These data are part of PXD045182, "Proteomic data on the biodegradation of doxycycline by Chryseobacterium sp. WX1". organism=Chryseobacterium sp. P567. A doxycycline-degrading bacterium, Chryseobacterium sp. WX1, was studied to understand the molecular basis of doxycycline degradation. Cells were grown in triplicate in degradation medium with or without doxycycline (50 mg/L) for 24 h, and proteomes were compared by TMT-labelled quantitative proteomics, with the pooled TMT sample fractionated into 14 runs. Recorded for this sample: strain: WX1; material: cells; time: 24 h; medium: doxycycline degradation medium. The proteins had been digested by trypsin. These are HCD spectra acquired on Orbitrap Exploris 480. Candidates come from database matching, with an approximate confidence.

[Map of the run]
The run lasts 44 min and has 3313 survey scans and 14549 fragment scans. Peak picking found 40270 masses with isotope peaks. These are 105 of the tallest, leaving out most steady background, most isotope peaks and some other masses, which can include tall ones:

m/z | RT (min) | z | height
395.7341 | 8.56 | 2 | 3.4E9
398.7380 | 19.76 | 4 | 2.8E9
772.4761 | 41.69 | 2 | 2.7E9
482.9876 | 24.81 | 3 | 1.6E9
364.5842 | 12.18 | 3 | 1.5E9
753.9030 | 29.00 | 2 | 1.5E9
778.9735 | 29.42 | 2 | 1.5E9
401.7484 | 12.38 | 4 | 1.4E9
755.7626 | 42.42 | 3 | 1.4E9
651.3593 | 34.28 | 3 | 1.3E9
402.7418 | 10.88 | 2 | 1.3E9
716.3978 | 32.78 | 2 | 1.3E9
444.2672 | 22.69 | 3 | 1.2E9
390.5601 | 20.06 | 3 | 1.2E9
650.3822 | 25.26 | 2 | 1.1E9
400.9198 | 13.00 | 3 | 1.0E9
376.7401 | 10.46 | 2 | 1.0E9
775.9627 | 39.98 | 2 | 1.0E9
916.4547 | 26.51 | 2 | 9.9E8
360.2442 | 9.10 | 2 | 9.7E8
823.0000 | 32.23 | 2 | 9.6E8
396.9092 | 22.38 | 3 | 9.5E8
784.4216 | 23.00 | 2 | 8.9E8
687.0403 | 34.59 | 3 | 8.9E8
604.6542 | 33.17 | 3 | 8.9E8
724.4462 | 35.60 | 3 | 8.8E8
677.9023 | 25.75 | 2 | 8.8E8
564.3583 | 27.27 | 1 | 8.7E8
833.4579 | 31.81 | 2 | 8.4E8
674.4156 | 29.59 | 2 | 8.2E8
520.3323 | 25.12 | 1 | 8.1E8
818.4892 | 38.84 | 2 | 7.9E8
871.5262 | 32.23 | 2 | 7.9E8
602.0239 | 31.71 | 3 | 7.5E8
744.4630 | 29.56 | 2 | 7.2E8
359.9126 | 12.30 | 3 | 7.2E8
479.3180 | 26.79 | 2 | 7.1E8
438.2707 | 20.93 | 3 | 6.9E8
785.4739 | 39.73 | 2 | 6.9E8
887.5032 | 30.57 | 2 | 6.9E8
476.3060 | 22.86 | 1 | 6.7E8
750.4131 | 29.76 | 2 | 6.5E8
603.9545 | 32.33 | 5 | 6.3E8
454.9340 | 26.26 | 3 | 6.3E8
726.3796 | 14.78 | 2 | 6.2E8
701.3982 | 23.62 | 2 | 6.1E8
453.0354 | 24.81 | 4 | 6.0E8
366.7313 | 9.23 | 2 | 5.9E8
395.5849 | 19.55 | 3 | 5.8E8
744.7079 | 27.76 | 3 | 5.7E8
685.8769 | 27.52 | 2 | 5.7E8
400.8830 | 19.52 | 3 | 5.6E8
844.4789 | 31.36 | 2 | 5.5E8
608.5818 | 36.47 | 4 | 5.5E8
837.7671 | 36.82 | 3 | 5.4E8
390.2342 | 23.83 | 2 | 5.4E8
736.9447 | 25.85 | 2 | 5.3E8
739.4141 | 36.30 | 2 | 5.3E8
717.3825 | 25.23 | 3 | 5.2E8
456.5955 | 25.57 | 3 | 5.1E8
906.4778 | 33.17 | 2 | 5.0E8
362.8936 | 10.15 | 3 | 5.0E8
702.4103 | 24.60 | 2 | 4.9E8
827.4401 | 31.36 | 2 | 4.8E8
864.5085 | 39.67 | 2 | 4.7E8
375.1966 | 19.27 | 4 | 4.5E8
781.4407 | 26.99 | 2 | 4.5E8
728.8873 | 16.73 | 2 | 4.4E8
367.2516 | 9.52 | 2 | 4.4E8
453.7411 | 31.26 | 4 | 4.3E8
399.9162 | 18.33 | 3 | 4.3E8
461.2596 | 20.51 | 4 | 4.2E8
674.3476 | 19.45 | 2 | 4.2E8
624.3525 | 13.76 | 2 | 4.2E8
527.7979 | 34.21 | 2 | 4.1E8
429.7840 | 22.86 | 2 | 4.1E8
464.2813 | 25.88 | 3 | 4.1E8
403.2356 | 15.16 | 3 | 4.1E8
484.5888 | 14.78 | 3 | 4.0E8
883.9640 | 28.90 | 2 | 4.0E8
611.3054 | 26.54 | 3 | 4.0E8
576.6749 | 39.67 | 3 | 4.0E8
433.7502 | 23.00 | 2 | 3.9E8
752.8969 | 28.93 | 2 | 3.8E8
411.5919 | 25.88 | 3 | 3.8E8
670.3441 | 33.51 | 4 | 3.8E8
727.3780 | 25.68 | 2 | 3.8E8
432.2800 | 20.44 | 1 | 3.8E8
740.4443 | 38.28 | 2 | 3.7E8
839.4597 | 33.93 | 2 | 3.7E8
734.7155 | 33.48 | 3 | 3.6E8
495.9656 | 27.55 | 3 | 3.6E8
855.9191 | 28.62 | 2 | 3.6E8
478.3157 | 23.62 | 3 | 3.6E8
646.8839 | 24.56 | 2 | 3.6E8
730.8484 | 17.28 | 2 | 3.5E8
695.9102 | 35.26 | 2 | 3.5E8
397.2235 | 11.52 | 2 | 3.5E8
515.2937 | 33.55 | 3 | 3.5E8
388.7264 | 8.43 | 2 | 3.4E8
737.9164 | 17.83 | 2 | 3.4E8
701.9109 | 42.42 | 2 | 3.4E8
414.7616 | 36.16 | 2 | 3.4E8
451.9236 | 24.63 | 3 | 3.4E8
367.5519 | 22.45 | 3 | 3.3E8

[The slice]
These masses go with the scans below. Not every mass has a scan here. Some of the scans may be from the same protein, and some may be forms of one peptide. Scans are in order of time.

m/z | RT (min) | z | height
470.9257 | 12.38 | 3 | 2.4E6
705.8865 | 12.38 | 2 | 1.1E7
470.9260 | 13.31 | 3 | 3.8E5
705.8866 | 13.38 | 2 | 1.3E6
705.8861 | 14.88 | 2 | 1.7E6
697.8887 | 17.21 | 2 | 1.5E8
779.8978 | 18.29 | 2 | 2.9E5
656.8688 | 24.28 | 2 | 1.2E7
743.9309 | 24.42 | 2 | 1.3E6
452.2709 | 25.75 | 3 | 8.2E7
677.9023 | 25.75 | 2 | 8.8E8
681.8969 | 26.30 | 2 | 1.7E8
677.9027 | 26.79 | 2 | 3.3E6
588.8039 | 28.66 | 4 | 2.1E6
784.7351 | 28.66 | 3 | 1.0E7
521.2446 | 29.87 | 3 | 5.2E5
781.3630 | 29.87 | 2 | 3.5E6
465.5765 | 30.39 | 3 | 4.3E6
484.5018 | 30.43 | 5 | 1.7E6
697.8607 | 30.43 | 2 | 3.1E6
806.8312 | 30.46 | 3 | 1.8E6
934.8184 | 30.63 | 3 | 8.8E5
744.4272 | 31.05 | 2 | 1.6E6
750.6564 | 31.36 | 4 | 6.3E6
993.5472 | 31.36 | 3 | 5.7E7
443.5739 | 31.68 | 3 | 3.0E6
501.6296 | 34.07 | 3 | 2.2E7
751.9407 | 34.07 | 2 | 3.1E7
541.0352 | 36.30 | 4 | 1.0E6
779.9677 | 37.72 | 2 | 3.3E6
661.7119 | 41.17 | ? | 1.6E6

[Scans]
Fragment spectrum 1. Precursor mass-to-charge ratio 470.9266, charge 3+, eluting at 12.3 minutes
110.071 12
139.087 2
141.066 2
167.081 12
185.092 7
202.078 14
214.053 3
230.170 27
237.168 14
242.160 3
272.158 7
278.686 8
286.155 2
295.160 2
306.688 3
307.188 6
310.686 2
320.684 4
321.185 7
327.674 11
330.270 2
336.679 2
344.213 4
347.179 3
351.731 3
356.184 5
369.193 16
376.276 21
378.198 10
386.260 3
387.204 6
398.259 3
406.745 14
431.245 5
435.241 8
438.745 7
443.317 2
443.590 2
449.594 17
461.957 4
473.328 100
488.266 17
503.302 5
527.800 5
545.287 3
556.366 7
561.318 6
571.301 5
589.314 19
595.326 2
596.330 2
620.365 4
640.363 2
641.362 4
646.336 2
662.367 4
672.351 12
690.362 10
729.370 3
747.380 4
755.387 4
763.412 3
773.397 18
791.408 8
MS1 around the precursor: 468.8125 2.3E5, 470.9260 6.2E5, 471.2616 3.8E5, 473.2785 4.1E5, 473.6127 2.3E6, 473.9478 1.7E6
Assignment: (tmt)-NSGTTTM(ox)PK(tmt) (99%)
Protein: Dipeptidyl-peptidase (EU348_18435, A0A411DRR5, Chryseobacterium indologenes)
Identified fragments:
230.170 tag ion
237.168 y2^2
278.686 y3-CH4SO^2
310.686 y3^2
344.213 b1
376.276 y1
431.245 b2
449.594 precursor-CH4SO^3
473.328 y2
488.266 b3
556.366 y3-CH4SO
561.318 a4
571.301 b4-H2O
589.314 b4
620.365 y3
662.367 a5
672.351 b5-H2O
690.362 b5
763.412 a6
773.397 b6-H2O
791.408 b6

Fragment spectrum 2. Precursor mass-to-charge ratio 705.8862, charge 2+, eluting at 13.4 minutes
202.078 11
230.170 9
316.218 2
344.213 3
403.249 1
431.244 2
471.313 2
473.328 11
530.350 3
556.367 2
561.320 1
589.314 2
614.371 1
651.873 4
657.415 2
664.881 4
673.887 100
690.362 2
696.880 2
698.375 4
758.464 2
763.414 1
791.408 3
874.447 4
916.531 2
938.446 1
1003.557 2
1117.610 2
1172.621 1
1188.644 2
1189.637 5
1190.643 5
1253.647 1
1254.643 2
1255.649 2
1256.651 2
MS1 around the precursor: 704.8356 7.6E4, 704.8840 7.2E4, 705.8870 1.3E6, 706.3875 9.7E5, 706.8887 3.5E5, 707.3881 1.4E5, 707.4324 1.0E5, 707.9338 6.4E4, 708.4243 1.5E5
The same neutral mass as scan 1, in a different charge state. Recurring here: scan 1's b1, b2, b4, b5, b6 and y2.
Assignment: (tmt)-NSGTTTM(ox)PK(tmt) (90%)
Protein: Dipeptidyl-peptidase (EU348_18435, A0A411DRR5, Chryseobacterium indologenes)
Identified fragments:
230.170 tag ion
316.218 a1
344.213 b1
403.249 a2
431.244 b2
473.328 y2
556.367 y3-CH4SO
561.320 a4
589.314 b4
657.415 y4-CH4SO
673.887 precursor-CH4SO^2
690.362 b5
696.880 precursor-H2O^2
758.464 y5-CH4SO
763.414 a6
791.408 b6
874.447 b7-CH4SO
916.531 y7-CH4SO
938.446 b7
1003.557 y8-CH4SO

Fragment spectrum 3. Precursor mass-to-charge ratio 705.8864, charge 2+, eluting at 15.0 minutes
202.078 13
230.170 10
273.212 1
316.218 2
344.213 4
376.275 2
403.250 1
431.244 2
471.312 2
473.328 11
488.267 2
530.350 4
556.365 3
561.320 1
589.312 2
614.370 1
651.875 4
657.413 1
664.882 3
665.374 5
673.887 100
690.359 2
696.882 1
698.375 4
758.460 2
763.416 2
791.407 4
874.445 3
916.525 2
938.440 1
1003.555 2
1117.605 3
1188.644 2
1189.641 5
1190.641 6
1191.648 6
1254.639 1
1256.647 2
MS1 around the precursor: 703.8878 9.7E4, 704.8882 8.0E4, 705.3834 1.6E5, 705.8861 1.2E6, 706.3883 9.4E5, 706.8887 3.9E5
The same neutral mass as scan 1, at another charge, but 3 min later. Shared peaks include that scan's b1, b2, b3, b4, b5, b6, y1 and y2.
Assignment: (tmt)-NSGTTTM(ox)PK(tmt) (99%)
Protein: Dipeptidyl-peptidase (EU348_18435, A0A411DRR5, Chryseobacterium indologenes)
Identified fragments:
230.170 tag ion
316.218 a1
344.213 b1
376.275 y1
403.250 a2
431.244 b2
473.328 y2
488.267 b3
556.365 y3-CH4SO
561.320 a4
589.312 b4
657.413 y4-CH4SO
673.887 precursor-CH4SO^2
690.359 b5
696.882 precursor-H2O^2
758.460 y5-CH4SO
763.416 a6
791.407 b6
874.445 b7-CH4SO
916.525 y7-CH4SO
938.440 b7
1003.555 y8-CH4SO

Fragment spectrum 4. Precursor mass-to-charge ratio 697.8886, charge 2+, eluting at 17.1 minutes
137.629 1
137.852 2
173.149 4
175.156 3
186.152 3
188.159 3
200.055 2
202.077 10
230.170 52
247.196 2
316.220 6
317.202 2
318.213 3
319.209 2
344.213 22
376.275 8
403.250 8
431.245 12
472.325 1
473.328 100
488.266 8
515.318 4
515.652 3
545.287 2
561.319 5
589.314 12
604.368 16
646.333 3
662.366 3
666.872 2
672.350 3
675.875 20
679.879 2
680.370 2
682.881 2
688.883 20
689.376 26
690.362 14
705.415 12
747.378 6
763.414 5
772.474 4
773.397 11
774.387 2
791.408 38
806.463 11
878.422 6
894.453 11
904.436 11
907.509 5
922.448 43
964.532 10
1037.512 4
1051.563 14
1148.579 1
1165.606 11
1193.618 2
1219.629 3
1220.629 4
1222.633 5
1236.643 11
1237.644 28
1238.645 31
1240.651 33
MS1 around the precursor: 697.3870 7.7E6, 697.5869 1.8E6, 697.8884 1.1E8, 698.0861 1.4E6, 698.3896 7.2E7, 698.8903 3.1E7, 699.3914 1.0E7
Compared with scan 2, this peptide measures about 16.00 Da lighter. The peaks in common include that scan's b1, b2, b4, b5, b6 and y2. Shifted by that mass: that scan's b7 to 922.448.
Assignment: (tmt)-NSGTTTMPK(tmt) (99%)
Protein: Dipeptidyl-peptidase (EU348_18435, A0A411DRR5, Chryseobacterium indologenes)
Identified fragments:
230.170 tag ion
316.220 a1
344.213 b1
376.275 y1
403.250 a2
431.245 b2
473.328 y2
488.266 b3
561.319 a4
589.314 b4
604.368 y3
662.366 a5
672.350 b5-H2O
688.883 precursor-H2O^2
689.376 precursor-NH3^2
690.362 b5
705.415 y4
763.414 a6
773.397 b6-H2O
774.387 b6-NH3
791.408 b6
806.463 y5
894.453 a7
904.436 b7-H2O
907.509 y6
922.448 b7
964.532 y7
1051.563 y8

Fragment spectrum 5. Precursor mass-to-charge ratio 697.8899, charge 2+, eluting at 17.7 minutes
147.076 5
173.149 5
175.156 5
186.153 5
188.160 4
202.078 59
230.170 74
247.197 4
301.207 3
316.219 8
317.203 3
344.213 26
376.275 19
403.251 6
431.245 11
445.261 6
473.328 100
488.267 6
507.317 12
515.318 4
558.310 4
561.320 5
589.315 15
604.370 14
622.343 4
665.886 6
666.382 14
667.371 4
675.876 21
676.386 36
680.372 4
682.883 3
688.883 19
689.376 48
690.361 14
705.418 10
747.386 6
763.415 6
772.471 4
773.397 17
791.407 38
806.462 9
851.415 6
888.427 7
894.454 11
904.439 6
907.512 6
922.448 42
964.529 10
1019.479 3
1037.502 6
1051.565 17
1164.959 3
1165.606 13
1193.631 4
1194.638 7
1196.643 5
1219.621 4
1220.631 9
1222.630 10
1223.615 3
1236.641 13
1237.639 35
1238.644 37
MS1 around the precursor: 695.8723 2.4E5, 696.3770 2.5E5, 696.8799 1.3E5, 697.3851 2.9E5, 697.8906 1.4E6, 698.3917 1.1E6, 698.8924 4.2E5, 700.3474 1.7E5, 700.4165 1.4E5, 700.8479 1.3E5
The same precursor as scan 4. Recurring here: scan 4's y1, y2, y3, y4, y5, y6, y7 and y8.
Assignment: (tmt)-NSGTTTMPK(tmt) (99%)
Protein: Dipeptidyl-peptidase (EU348_18435, A0A411DRR5, Chryseobacterium indologenes)
Identified fragments:
230.170 tag ion
316.219 a1
344.213 b1
376.275 y1
403.251 a2
431.245 b2
473.328 y2
488.267 b3
561.320 a4
589.315 b4
604.370 y3
688.883 precursor-H2O^2
689.376 precursor-NH3^2
690.361 b5
705.418 y4
763.415 a6
773.397 b6-H2O
791.407 b6
806.462 y5
894.454 a7
904.439 b7-H2O
907.512 y6
922.448 b7
964.529 y7
1051.565 y8

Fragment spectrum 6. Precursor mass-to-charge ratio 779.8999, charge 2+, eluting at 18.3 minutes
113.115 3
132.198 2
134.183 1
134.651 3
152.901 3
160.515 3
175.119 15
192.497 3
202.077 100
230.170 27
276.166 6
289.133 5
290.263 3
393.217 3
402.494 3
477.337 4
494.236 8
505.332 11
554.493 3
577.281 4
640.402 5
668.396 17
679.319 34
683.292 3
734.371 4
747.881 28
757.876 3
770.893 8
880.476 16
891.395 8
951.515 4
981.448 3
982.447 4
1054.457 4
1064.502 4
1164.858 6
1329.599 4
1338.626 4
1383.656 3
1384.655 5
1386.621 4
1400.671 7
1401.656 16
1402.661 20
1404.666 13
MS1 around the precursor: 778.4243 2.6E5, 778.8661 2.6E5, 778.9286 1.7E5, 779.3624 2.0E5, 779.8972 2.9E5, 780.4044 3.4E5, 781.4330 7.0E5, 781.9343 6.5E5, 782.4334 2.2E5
Assignment: K(tmt)FYPDANSTMR (50%); alternatively (tmt)-KFYPDANSTMR (20%)
These differ only in where the modification sits.
Protein: Dipeptidyl-peptidase (EU348_18435, A0A411DRR5, Chryseobacterium indologenes), if the peptide is right
Identified fragments (first sequence):
175.119 y1
230.170 tag ion
289.133 y2-NH3
477.337 a2
494.236 y4
505.332 b2
640.402 a3
668.396 b3
679.319 y6
770.893 precursor-H2O^2
880.476 b5
891.395 y8
951.515 b6
1054.457 y9
1384.655 b10

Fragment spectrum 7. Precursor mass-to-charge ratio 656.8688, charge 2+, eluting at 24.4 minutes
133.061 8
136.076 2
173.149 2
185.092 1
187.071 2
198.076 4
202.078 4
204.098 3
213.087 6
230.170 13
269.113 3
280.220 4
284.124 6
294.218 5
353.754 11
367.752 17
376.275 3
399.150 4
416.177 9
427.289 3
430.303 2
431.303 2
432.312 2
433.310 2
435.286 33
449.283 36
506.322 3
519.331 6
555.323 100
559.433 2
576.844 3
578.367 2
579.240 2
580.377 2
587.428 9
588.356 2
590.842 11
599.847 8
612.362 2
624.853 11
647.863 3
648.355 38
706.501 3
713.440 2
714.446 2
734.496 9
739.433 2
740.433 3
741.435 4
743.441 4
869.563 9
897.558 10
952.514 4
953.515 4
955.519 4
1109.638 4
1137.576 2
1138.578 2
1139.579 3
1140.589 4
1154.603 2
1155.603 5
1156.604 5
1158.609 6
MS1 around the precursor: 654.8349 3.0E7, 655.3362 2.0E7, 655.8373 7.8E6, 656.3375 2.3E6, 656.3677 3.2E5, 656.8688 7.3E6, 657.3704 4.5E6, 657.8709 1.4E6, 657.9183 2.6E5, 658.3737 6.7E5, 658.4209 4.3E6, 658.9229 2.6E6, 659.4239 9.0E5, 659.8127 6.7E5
Assignment: (tmt)-K(tmt)FYPDAN (90%)
Protein: Dipeptidyl-peptidase (EU348_18435, A0A411DRR5, Chryseobacterium indologenes)
Identified fragments:
133.061 y1
136.076 imm Y
185.092 internal PD-CO
187.071 y2-NH3
204.098 y2
213.087 internal PD
230.170 tag ion
284.124 internal PDA
399.150 y4-NH3
416.177 y4
555.323 b5^2
559.433 a1
579.240 y5
587.428 b1
590.842 b6^2
647.863 precursor-H2O^2
648.355 precursor-NH3^2
706.501 a2
734.496 b2
869.563 a3
897.558 b3
1109.638 b5

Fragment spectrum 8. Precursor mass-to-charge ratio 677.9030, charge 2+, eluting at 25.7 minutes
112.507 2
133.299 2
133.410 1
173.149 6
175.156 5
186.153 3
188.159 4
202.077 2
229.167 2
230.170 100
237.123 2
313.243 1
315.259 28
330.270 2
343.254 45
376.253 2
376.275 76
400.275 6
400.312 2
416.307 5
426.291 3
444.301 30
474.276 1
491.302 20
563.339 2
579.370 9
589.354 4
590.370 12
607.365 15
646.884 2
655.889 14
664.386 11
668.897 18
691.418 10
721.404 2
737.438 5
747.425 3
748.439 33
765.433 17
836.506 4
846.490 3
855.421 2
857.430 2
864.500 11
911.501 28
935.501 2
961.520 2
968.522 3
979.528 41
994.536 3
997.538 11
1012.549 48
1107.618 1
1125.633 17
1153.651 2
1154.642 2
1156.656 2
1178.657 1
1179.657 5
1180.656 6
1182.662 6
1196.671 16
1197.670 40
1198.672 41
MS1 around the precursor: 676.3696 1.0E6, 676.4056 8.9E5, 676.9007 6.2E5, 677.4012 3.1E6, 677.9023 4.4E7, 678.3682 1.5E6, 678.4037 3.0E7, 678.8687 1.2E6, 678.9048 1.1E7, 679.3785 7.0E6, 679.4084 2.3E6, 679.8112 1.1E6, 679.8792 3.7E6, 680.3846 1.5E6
Assignment: (tmt)-LTYGTVDK(tmt) (99%)
Protein: Dipeptidyl-peptidase (EU348_18435, A0A411DRR5, Chryseobacterium indologenes)
Identified fragments:
230.170 tag ion
315.259 a1
343.254 b1
376.275 y1
416.307 a2
426.291 b2-H2O
444.301 b2
474.276 y2-NH3
491.302 y2
579.370 a3
589.354 b3-H2O
590.370 y3
607.365 b3
664.386 b4
668.897 precursor-H2O^2
691.418 y4
737.438 a5
747.425 b5-H2O
748.439 y5
765.433 b5
836.506 a6
846.490 b6-H2O
864.500 b6
911.501 y6
961.520 b7-H2O
979.528 b7
994.536 y7-H2O
1012.549 y7

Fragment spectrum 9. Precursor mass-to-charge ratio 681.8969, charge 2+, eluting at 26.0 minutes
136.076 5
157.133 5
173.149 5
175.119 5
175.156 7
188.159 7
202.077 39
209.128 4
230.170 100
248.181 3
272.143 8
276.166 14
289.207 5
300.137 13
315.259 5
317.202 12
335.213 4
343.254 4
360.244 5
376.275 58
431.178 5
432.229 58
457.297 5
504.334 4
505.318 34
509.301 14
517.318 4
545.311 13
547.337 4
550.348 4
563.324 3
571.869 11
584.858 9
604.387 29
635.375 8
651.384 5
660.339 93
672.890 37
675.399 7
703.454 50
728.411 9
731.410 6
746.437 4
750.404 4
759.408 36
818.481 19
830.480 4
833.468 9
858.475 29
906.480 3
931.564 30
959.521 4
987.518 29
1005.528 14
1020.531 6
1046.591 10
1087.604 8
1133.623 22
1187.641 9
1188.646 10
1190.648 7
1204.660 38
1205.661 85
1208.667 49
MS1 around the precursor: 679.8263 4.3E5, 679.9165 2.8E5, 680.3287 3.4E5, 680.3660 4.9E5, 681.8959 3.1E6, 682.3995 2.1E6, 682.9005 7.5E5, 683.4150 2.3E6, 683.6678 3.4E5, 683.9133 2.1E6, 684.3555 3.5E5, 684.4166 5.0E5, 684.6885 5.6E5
Assignment: (tmt)-LNGVDMQK(tmt) (70%)
Protein: Dipeptidyl-peptidase (EU348_18435, A0A411DRR5, Chryseobacterium indologenes), if the peptide is right
Identified fragments:
230.170 tag ion
315.259 a1
343.254 b1
376.275 y1
457.297 b2
504.334 y2
635.375 y3
672.890 precursor-H2O^2
728.411 b5
750.404 y4
906.480 y6
959.521 a7
987.518 b7
1020.531 y7

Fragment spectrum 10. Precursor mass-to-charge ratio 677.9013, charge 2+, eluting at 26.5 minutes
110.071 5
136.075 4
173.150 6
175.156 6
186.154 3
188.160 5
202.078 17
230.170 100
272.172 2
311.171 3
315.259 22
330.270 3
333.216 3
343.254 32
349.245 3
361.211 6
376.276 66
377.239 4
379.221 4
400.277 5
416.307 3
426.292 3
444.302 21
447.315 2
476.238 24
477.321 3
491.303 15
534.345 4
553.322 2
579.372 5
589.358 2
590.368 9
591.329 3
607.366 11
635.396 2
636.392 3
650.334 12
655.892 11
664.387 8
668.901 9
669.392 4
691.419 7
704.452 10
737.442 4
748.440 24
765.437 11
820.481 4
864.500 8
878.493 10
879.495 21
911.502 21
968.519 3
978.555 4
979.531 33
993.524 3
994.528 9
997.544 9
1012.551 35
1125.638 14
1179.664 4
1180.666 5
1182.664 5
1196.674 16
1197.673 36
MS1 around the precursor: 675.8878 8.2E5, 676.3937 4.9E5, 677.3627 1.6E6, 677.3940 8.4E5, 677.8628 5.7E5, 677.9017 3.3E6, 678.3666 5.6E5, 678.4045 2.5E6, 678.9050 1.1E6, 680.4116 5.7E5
The same precursor as scan 8. Shared peaks include scan 8's b7, y1, y2, y3, y4, y5, y6 and y7.
Assignment: (tmt)-LTYGTVDK(tmt) (99%)
Protein: Dipeptidyl-peptidase (EU348_18435, A0A411DRR5, Chryseobacterium indologenes)
Identified fragments:
136.075 imm Y
230.170 tag ion
315.259 a1
343.254 b1
376.276 y1
416.307 a2
426.292 b2-H2O
444.302 b2
491.303 y2
579.372 a3
589.358 b3-H2O
590.368 y3
607.366 b3
636.392 a4
664.387 b4
668.901 precursor-H2O^2
669.392 precursor-NH3^2
691.419 y4
737.442 a5
748.440 y5
765.437 b5
864.500 b6
911.502 y6
979.531 b7
1012.551 y7

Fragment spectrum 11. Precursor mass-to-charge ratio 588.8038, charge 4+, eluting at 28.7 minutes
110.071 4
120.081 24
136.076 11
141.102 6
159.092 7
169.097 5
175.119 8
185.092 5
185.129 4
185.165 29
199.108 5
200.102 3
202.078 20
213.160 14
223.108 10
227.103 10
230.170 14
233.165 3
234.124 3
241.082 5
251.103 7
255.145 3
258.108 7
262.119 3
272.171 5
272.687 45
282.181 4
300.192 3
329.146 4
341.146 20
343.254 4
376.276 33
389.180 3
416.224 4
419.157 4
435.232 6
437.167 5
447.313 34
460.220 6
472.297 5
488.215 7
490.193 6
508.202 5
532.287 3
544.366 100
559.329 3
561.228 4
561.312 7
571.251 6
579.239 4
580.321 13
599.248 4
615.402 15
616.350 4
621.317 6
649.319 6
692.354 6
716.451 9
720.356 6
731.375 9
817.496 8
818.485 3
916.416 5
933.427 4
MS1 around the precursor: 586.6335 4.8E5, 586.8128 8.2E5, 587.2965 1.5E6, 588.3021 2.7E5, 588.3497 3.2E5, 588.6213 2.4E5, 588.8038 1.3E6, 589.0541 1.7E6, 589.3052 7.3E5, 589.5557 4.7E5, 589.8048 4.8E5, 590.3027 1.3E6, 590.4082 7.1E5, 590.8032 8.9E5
Assignment: IVSYADAAQEPENFTTAPAK(tmt) (99%)
Protein: acetyl-CoA C-acetyltransferase (EU348_02640, A0A411DIA1, Chryseobacterium indologenes)
Identified fragments:
120.081 imm F
136.076 imm Y
141.102 internal AP-CO
169.097 internal AP
185.165 a2
199.108 internal EP-CO
200.102 internal AQ
213.160 b2
223.108 internal SY-CO
227.103 internal EP
230.170 tag ion
234.124 internal NF-CO
251.103 internal SY
258.108 internal QE
262.119 internal NF
272.687 y3^2
282.181 b3-H2O
300.192 b3
329.146 internal AQE
341.146 internal PEN
376.276 y1
437.167 internal SYAD
447.313 y2
488.215 internal PENF
544.366 y3
615.402 y4
649.319 b6
716.451 y5
720.356 b7
817.496 y6

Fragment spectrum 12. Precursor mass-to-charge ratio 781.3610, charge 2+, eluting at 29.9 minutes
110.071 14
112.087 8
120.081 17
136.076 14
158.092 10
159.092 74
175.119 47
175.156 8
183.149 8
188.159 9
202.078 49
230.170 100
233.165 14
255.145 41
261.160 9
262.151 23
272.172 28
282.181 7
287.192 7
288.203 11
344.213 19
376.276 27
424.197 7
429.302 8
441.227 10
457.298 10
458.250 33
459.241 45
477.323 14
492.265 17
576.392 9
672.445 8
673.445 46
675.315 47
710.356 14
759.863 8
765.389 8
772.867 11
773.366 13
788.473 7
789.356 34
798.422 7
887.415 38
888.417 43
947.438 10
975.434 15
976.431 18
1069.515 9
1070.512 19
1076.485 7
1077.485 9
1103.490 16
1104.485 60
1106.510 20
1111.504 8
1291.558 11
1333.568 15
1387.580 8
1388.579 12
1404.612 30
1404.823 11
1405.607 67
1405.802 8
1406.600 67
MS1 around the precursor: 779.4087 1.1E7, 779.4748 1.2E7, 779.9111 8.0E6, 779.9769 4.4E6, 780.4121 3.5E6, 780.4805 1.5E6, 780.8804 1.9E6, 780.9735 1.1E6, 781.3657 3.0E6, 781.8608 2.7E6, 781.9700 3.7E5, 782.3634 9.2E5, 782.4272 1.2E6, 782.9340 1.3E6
Assignment: (tmt)-GGDTDNWEWPR (90%)
Protein: Dipeptidyl-peptidase (EU348_18435, A0A411DRR5, Chryseobacterium indologenes)
Identified fragments:
112.087 imm R-NH3
158.092 y1-NH3
159.092 imm W
175.119 y1
230.170 tag ion
255.145 y2-NH3
272.172 y2
287.192 b1
344.213 b2
441.227 b3-H2O
458.250 y3
459.241 b3
675.315 b5
773.366 y5
789.356 b6
887.415 y6
888.417 y6 13C
947.438 a7
975.434 b7
976.431 b7 13C
1076.485 a8
1077.485 a8 13C
1103.490 y8
1104.485 b8

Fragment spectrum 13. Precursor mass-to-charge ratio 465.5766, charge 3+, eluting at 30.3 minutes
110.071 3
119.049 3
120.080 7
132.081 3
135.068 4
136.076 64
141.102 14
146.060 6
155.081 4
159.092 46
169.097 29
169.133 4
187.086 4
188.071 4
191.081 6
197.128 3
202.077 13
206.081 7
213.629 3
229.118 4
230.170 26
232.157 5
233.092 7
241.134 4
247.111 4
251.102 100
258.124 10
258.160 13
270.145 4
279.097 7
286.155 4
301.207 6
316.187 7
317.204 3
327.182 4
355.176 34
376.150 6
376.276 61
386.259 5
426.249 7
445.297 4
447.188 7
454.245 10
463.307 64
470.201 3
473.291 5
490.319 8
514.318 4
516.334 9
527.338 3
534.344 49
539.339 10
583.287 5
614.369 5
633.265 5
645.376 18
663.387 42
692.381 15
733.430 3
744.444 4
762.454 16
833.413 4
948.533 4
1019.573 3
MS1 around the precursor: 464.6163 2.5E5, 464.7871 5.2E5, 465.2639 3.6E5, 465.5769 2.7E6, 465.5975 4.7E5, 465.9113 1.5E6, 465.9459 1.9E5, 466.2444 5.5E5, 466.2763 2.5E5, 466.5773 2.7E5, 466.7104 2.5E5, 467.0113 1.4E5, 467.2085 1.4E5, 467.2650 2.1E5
Assignment: DYPAWVEASK(tmt) (99%)
Protein: Dipeptidyl-peptidase (EU348_18435, A0A411DRR5, Chryseobacterium indologenes)
Identified fragments:
136.076 imm Y
141.102 internal PA-CO
159.092 imm W
169.097 internal PA
229.118 internal VE
230.170 tag ion
232.157 y2^2
251.102 a2
258.124 internal AW
258.160 internal WV-CO
279.097 b2
286.155 internal WV
355.176 internal PAW
376.150 b3
376.276 y1
445.297 y2-H2O
447.188 b4
454.245 internal PAWV
463.307 y2
516.334 y3-H2O
534.344 y3
583.287 internal PAWVE
633.265 b5
645.376 y4-H2O
663.387 y4
744.444 y5-H2O
762.454 y5
948.533 y6
1019.573 y7

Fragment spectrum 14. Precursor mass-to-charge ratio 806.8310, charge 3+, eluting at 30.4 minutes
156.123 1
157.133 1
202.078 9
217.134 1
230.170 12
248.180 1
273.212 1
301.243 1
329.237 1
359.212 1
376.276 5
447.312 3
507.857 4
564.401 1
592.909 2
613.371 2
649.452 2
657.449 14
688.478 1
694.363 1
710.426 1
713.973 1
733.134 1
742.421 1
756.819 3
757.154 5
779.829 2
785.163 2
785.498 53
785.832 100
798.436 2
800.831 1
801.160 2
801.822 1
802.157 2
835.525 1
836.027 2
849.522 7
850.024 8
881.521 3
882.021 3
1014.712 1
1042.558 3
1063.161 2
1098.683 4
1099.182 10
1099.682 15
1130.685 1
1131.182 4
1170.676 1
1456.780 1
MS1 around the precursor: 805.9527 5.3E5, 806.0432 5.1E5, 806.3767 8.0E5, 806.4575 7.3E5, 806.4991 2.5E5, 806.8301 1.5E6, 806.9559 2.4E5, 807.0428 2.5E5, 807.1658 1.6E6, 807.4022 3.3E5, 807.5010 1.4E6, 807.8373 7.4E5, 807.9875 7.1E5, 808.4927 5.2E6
Assignment: (tmt)-EK(tmt)M(ox)EELGLK(tmt)PLAK(tmt) (90%)
Protein: acetyl-CoA C-acetyltransferase (EU348_02640, A0A411DIA1, Chryseobacterium indologenes)
Identified fragments:
230.170 tag ion
359.212 b1
376.276 y1
447.312 y2
507.857 y5^2
564.401 y6^2
592.909 y7^2
649.452 y8^2
657.449 y4
688.478 a2
713.973 y9^2
785.498 precursor-CH4SO^3
785.832 precursor-CH4SO^3 13C
800.831 precursor-H2O^3
801.160 precursor-NH3^3
881.521 b9^2
882.021 b9^2 13C
1014.712 y5
1170.676 b6-CH4SO

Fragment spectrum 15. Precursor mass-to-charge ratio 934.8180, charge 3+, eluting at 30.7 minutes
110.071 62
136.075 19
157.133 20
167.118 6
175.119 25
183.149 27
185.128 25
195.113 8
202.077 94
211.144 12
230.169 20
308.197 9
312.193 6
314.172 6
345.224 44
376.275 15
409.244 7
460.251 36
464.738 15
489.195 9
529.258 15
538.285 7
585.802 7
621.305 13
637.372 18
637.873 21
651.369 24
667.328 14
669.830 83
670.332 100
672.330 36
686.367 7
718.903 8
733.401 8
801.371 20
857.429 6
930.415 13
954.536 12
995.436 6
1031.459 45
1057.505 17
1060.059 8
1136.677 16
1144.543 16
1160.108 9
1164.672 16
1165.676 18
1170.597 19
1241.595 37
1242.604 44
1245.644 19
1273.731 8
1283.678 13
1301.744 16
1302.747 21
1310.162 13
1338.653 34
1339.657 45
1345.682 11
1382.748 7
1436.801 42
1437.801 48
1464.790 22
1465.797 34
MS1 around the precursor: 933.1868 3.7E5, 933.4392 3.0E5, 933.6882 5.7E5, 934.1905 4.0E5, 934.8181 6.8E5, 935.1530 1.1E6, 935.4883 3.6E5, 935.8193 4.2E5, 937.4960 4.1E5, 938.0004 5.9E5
Assignment: IAEGNSILRPIHYPPITEEPDDAVR (99%)
Protein: Isopenicillin N synthase family oxygenase (EG352_14315, A0AAD0YX22, Chryseobacterium indologenes)
Identified fragments:
110.071 imm H
136.075 imm Y
157.133 a2
167.118 b2-H2O
175.119 y1
183.149 internal PI-CO
185.128 b2
195.113 internal PP
211.144 internal PI
308.197 internal PPI
312.193 internal PIT
314.172 b3
345.224 y3
409.244 internal PPIT
460.251 y4
538.285 internal PPITE
621.305 y11^2
651.369 b12^2
667.328 internal PPITEE
669.830 y12^2
670.332 y12^2 13C
672.330 y6
801.371 y7
930.415 y8
954.536 b9
1031.459 y9
1136.677 a11
1144.543 y10
1164.672 b11
1165.676 b11 13C
1241.595 y11
1242.604 y11 13C
1338.653 y12
1339.657 y12 13C
1436.801 a13
1437.801 a13 13C
1464.790 b13
1465.797 b13 13C

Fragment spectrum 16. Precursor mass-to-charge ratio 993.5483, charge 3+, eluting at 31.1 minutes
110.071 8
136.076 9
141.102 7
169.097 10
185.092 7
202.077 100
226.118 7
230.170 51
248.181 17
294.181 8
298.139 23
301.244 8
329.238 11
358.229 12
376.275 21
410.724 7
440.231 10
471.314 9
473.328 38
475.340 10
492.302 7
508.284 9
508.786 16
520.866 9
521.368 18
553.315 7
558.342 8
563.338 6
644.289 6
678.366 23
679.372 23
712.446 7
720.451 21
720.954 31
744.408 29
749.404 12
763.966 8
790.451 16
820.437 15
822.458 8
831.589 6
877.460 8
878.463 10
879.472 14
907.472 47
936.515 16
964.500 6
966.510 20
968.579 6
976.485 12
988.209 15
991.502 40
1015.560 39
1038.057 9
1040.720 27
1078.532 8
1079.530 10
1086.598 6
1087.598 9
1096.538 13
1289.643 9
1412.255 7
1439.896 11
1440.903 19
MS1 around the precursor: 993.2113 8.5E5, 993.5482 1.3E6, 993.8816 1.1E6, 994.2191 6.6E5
Assignment: (tmt)-VYADAAGNPAEYSPSNTPLK(tmt)PK(tmt) at M+1 (99%)
Protein: Dipeptidyl-peptidase (EU348_18435, A0A411DRR5, Chryseobacterium indologenes)
Identified fragments:
136.076 imm Y
230.170 tag ion
298.139 internal PAE
301.244 a1
329.238 b1
376.275 y1
473.328 y2
492.302 b2
520.866 y5^2
521.368 y5^2 13C
563.338 b3
678.366 b4
679.372 b4 13C
720.451 y9^2
720.954 y9^2 13C
749.404 b5
763.966 y10^2
820.437 b6
877.460 b7
878.463 b7 13C
991.502 b8
1040.720 y5
1439.896 y9
1440.903 y9 13C

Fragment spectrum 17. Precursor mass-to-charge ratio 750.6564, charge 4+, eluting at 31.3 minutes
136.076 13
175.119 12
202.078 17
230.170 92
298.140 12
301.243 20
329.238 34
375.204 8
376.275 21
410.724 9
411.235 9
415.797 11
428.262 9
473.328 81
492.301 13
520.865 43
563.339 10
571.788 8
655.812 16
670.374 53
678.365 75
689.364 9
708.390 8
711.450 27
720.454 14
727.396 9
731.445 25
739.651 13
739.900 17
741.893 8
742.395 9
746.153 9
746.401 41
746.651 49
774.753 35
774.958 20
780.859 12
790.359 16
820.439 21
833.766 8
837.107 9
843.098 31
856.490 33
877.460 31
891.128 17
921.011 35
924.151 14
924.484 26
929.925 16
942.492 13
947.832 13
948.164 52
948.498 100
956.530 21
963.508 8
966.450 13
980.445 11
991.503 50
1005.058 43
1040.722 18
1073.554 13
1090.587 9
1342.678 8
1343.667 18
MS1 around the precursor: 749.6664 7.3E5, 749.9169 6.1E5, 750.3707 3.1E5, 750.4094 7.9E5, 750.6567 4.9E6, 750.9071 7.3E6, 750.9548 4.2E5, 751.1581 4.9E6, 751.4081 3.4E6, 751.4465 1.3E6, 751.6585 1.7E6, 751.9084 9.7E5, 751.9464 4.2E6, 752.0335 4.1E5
Assignment: none found

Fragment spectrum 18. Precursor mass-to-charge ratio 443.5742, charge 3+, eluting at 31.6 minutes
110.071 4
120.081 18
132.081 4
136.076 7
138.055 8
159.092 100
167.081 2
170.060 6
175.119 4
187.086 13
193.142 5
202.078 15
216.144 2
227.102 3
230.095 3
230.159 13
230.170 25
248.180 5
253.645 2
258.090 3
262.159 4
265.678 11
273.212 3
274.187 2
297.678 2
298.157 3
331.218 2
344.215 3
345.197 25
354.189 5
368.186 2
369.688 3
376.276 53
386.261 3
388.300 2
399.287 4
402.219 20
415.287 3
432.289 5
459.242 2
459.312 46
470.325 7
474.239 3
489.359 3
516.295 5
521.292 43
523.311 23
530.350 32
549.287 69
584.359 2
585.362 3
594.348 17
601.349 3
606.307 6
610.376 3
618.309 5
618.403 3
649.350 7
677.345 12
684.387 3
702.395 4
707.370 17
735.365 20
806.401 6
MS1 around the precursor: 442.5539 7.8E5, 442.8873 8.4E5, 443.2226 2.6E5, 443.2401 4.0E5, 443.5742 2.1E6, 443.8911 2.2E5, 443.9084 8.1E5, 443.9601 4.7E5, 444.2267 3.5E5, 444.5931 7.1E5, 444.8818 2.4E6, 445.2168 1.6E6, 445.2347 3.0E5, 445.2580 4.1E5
Assignment: (tmt)-N(deam)GFWAM(ox)K(tmt) (99%)
Protein: Dipeptidyl-peptidase (EU348_18435, A0A411DRR5, Chryseobacterium indologenes)
Identified fragments:
120.081 imm F
159.092 imm W
230.159 y2-CH4SO^2
230.170 tag ion
253.645 y2-NH3^2
262.159 y2^2
265.678 y3-CH4SO^2
297.678 y3^2
345.197 b1
376.276 y1
402.219 b2
459.312 y2-CH4SO
521.292 a3
523.311 y2
530.350 y3-CH4SO
549.287 b3
594.348 y3
707.370 a4
735.365 b4
806.401 b5

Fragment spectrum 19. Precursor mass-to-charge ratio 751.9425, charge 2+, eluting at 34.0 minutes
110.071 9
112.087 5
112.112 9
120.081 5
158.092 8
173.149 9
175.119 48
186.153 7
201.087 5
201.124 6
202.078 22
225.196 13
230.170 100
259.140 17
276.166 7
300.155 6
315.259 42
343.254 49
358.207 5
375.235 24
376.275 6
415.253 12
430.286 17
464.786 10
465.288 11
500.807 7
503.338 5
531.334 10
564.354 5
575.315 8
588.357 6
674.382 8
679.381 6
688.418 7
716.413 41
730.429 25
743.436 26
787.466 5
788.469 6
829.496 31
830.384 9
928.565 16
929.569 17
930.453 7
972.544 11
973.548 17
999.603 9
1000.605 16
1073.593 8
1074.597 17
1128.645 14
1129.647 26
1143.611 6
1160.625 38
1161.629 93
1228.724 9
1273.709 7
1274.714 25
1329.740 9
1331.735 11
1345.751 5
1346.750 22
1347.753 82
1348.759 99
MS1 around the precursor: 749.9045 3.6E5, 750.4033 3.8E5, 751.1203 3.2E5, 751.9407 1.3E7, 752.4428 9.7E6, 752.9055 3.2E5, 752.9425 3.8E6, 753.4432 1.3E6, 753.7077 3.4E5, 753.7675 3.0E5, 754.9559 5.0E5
Assignment: (tmt)-ISTGQIVAEVTR (99%)
Protein: Siderophore-interacting protein (EU348_09345, A0A411DLY3, Chryseobacterium indologenes)
Identified fragments:
112.087 imm R-NH3
158.092 y1-NH3
175.119 y1
230.170 tag ion
259.140 y2-NH3
276.166 y2
300.155 internal VAE
315.259 a1
343.254 b1
358.207 y3-NH3
375.235 y3
430.286 b2
503.338 a3
531.334 b3
575.315 y5
588.357 b4
674.382 y6
688.418 a5
716.413 b5
787.466 y7
829.496 b6
928.565 b7
929.569 b7 13C
972.544 y9
999.603 b8
1073.593 y10
1128.645 b9
1160.625 y11

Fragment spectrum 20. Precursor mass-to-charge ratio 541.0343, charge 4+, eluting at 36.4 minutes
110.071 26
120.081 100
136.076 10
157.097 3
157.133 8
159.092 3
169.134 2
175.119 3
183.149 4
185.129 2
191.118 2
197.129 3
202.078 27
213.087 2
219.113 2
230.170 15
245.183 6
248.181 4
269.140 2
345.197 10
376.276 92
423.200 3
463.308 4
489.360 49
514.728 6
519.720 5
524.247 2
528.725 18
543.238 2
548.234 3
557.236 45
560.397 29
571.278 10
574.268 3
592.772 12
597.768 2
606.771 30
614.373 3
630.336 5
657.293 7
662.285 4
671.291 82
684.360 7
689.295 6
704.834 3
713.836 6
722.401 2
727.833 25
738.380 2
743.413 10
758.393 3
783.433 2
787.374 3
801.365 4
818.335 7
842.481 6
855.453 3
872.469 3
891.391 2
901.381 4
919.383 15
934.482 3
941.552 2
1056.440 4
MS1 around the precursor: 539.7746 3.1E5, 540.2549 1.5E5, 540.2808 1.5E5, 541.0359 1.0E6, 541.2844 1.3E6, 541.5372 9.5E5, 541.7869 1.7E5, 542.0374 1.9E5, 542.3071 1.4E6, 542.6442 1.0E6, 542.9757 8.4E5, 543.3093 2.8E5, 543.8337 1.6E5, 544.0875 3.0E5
Assignment: (tmt)-N(deam)NDDETHGVELFALK(tmt) (98%)
Protein: Uncharacterized protein (EU348_19720, A0A411DSD9, Chryseobacterium indologenes)
Identified fragments:
110.071 imm H
120.081 imm F
157.097 internal GV
157.133 internal AL-CO
185.129 internal AL
191.118 internal FA-CO
219.113 internal FA
230.170 tag ion
245.183 y2^2
345.197 b1
376.276 y1
423.200 internal HGVE
489.360 y2
519.720 b7-H2O^2
528.725 b7^2
548.234 b8-H2O^2
557.236 b8^2
560.397 y3
574.268 b3
597.768 b9-H2O^2
606.771 b9^2
662.285 b10-H2O^2
671.291 b10^2
689.295 b4
727.833 b11^2
801.365 b12^2
818.335 b5
891.391 a6
901.381 b6-H2O
919.383 b6
1056.440 b7

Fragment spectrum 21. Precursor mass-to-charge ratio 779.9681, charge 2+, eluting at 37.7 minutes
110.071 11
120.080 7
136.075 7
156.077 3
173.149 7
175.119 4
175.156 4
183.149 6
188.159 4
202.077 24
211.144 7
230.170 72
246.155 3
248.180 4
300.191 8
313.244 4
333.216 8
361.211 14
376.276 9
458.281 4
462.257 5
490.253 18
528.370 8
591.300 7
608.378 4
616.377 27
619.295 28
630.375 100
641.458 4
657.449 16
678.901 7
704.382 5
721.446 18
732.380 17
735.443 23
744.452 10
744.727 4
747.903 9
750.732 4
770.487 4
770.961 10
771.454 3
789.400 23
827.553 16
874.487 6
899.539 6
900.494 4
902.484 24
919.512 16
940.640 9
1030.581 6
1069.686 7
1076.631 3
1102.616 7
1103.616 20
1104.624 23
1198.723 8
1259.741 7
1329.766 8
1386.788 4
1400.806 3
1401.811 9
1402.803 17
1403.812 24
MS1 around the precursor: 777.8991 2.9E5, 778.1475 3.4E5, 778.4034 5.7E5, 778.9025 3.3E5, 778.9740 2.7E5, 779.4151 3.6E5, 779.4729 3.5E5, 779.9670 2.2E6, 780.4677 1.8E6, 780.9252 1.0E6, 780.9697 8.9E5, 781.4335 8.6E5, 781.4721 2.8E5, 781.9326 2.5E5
Assignment: (tmt)-MEELGLK(tmt)PLA (99%)
Protein: acetyl-CoA C-acetyltransferase (EU348_02640, A0A411DIA1, Chryseobacterium indologenes)
Identified fragments:
183.149 internal PL-CO
211.144 internal PL
230.170 tag ion
300.191 y3
333.216 a1
361.211 b1
462.257 a2
490.253 b2
528.370 internal GLK(tmt)
591.300 a3
619.295 b3
630.375 b7^2
641.458 internal LGLK(tmt)
657.449 y4
678.901 b8^2
704.382 a4
732.380 b4
735.443 b9^2
770.961 precursor-H2O^2
771.454 precursor-NH3^2
789.400 b5
827.553 y6
874.487 a6
902.484 b6
940.640 y7
1069.686 y8
1198.723 y9
1259.741 b7

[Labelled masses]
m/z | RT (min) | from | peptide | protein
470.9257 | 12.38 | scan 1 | (tmt)-NSGTTTM(ox)PK(tmt) | Dipeptidyl-peptidase (A0A411DRR5)
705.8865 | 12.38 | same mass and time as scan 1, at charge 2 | (tmt)-NSGTTTM(ox)PK(tmt) | Dipeptidyl-peptidase (A0A411DRR5)
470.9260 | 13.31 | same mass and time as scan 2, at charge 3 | (tmt)-NSGTTTM(ox)PK(tmt) | Dipeptidyl-peptidase (A0A411DRR5)
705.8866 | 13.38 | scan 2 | (tmt)-NSGTTTM(ox)PK(tmt) | Dipeptidyl-peptidase (A0A411DRR5)
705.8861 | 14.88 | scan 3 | (tmt)-NSGTTTM(ox)PK(tmt) | Dipeptidyl-peptidase (A0A411DRR5)
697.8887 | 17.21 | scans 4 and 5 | (tmt)-NSGTTTMPK(tmt) | Dipeptidyl-peptidase (A0A411DRR5)
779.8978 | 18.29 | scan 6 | K(tmt)FYPDANSTMR (uncertain) | Dipeptidyl-peptidase (A0A411DRR5), if the peptide is right
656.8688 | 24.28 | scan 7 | (tmt)-K(tmt)FYPDAN | Dipeptidyl-peptidase (A0A411DRR5)
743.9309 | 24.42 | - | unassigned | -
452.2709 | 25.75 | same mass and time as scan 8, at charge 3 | (tmt)-LTYGTVDK(tmt) | Dipeptidyl-peptidase (A0A411DRR5)
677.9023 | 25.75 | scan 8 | (tmt)-LTYGTVDK(tmt) | Dipeptidyl-peptidase (A0A411DRR5)
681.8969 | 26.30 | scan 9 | (tmt)-LNGVDMQK(tmt) (uncertain) | Dipeptidyl-peptidase (A0A411DRR5), if the peptide is right
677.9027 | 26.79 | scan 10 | (tmt)-LTYGTVDK(tmt) | Dipeptidyl-peptidase (A0A411DRR5)
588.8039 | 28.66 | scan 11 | IVSYADAAQEPENFTTAPAK(tmt) | acetyl-CoA C-acetyltransferase (A0A411DIA1)
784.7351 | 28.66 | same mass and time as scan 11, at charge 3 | IVSYADAAQEPENFTTAPAK(tmt) | acetyl-CoA C-acetyltransferase (A0A411DIA1)
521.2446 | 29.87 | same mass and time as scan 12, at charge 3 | (tmt)-GGDTDNWEWPR | Dipeptidyl-peptidase (A0A411DRR5)
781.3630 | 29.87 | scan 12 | (tmt)-GGDTDNWEWPR | Dipeptidyl-peptidase (A0A411DRR5)
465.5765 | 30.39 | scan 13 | DYPAWVEASK(tmt) | Dipeptidyl-peptidase (A0A411DRR5)
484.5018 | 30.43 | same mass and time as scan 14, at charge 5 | (tmt)-EK(tmt)M(ox)EELGLK(tmt)PLAK(tmt) | acetyl-CoA C-acetyltransferase (A0A411DIA1)
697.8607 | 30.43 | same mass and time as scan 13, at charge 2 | DYPAWVEASK(tmt) | Dipeptidyl-peptidase (A0A411DRR5)
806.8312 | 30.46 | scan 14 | (tmt)-EK(tmt)M(ox)EELGLK(tmt)PLAK(tmt) | acetyl-CoA C-acetyltransferase (A0A411DIA1)
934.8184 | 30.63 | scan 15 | IAEGNSILRPIHYPPITEEPDDAVR | Isopenicillin N synthase family oxygenase (A0AAD0YX22)
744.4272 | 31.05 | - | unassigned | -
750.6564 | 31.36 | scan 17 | unassigned | -
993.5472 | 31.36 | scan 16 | (tmt)-VYADAAGNPAEYSPSNTPLK(tmt)PK(tmt) at M+1 | Dipeptidyl-peptidase (A0A411DRR5)
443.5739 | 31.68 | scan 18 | (tmt)-N(deam)GFWAM(ox)K(tmt) | Dipeptidyl-peptidase (A0A411DRR5)
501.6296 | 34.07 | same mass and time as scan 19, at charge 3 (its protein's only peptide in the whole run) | (tmt)-ISTGQIVAEVTR | Siderophore-interacting protein (A0A411DLY3) (rests on one peptide)
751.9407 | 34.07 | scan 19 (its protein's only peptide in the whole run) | (tmt)-ISTGQIVAEVTR | Siderophore-interacting protein (A0A411DLY3) (rests on one peptide)
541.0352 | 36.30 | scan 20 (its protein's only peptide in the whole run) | (tmt)-N(deam)NDDETHGVELFALK(tmt) | Uncharacterized protein (A0A411DSD9) (rests on one peptide)
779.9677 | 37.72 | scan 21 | (tmt)-MEELGLK(tmt)PLA | acetyl-CoA C-acetyltransferase (A0A411DIA1)
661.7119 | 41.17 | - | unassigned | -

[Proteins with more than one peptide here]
- Scans 1, 2, 3, 4, 5, 7, 8, 10, 12, 13, 16 and 18: 7 peptides of Dipeptidyl-peptidase (EU348_18435, A0A411DRR5, Chryseobacterium indologenes). These scans cover residues 103-109, 206-216, 226-247, 288-297, 553-559, 564-571 and 722-730 of its 734 residues. Scans 6 and 9 may belong here too.
- Scans 11, 14 and 21: 3 peptides of acetyl-CoA C-acetyltransferase (EU348_02640, A0A411DIA1, Chryseobacterium indologenes). These scans cover residues 262-294 of its 392 residues.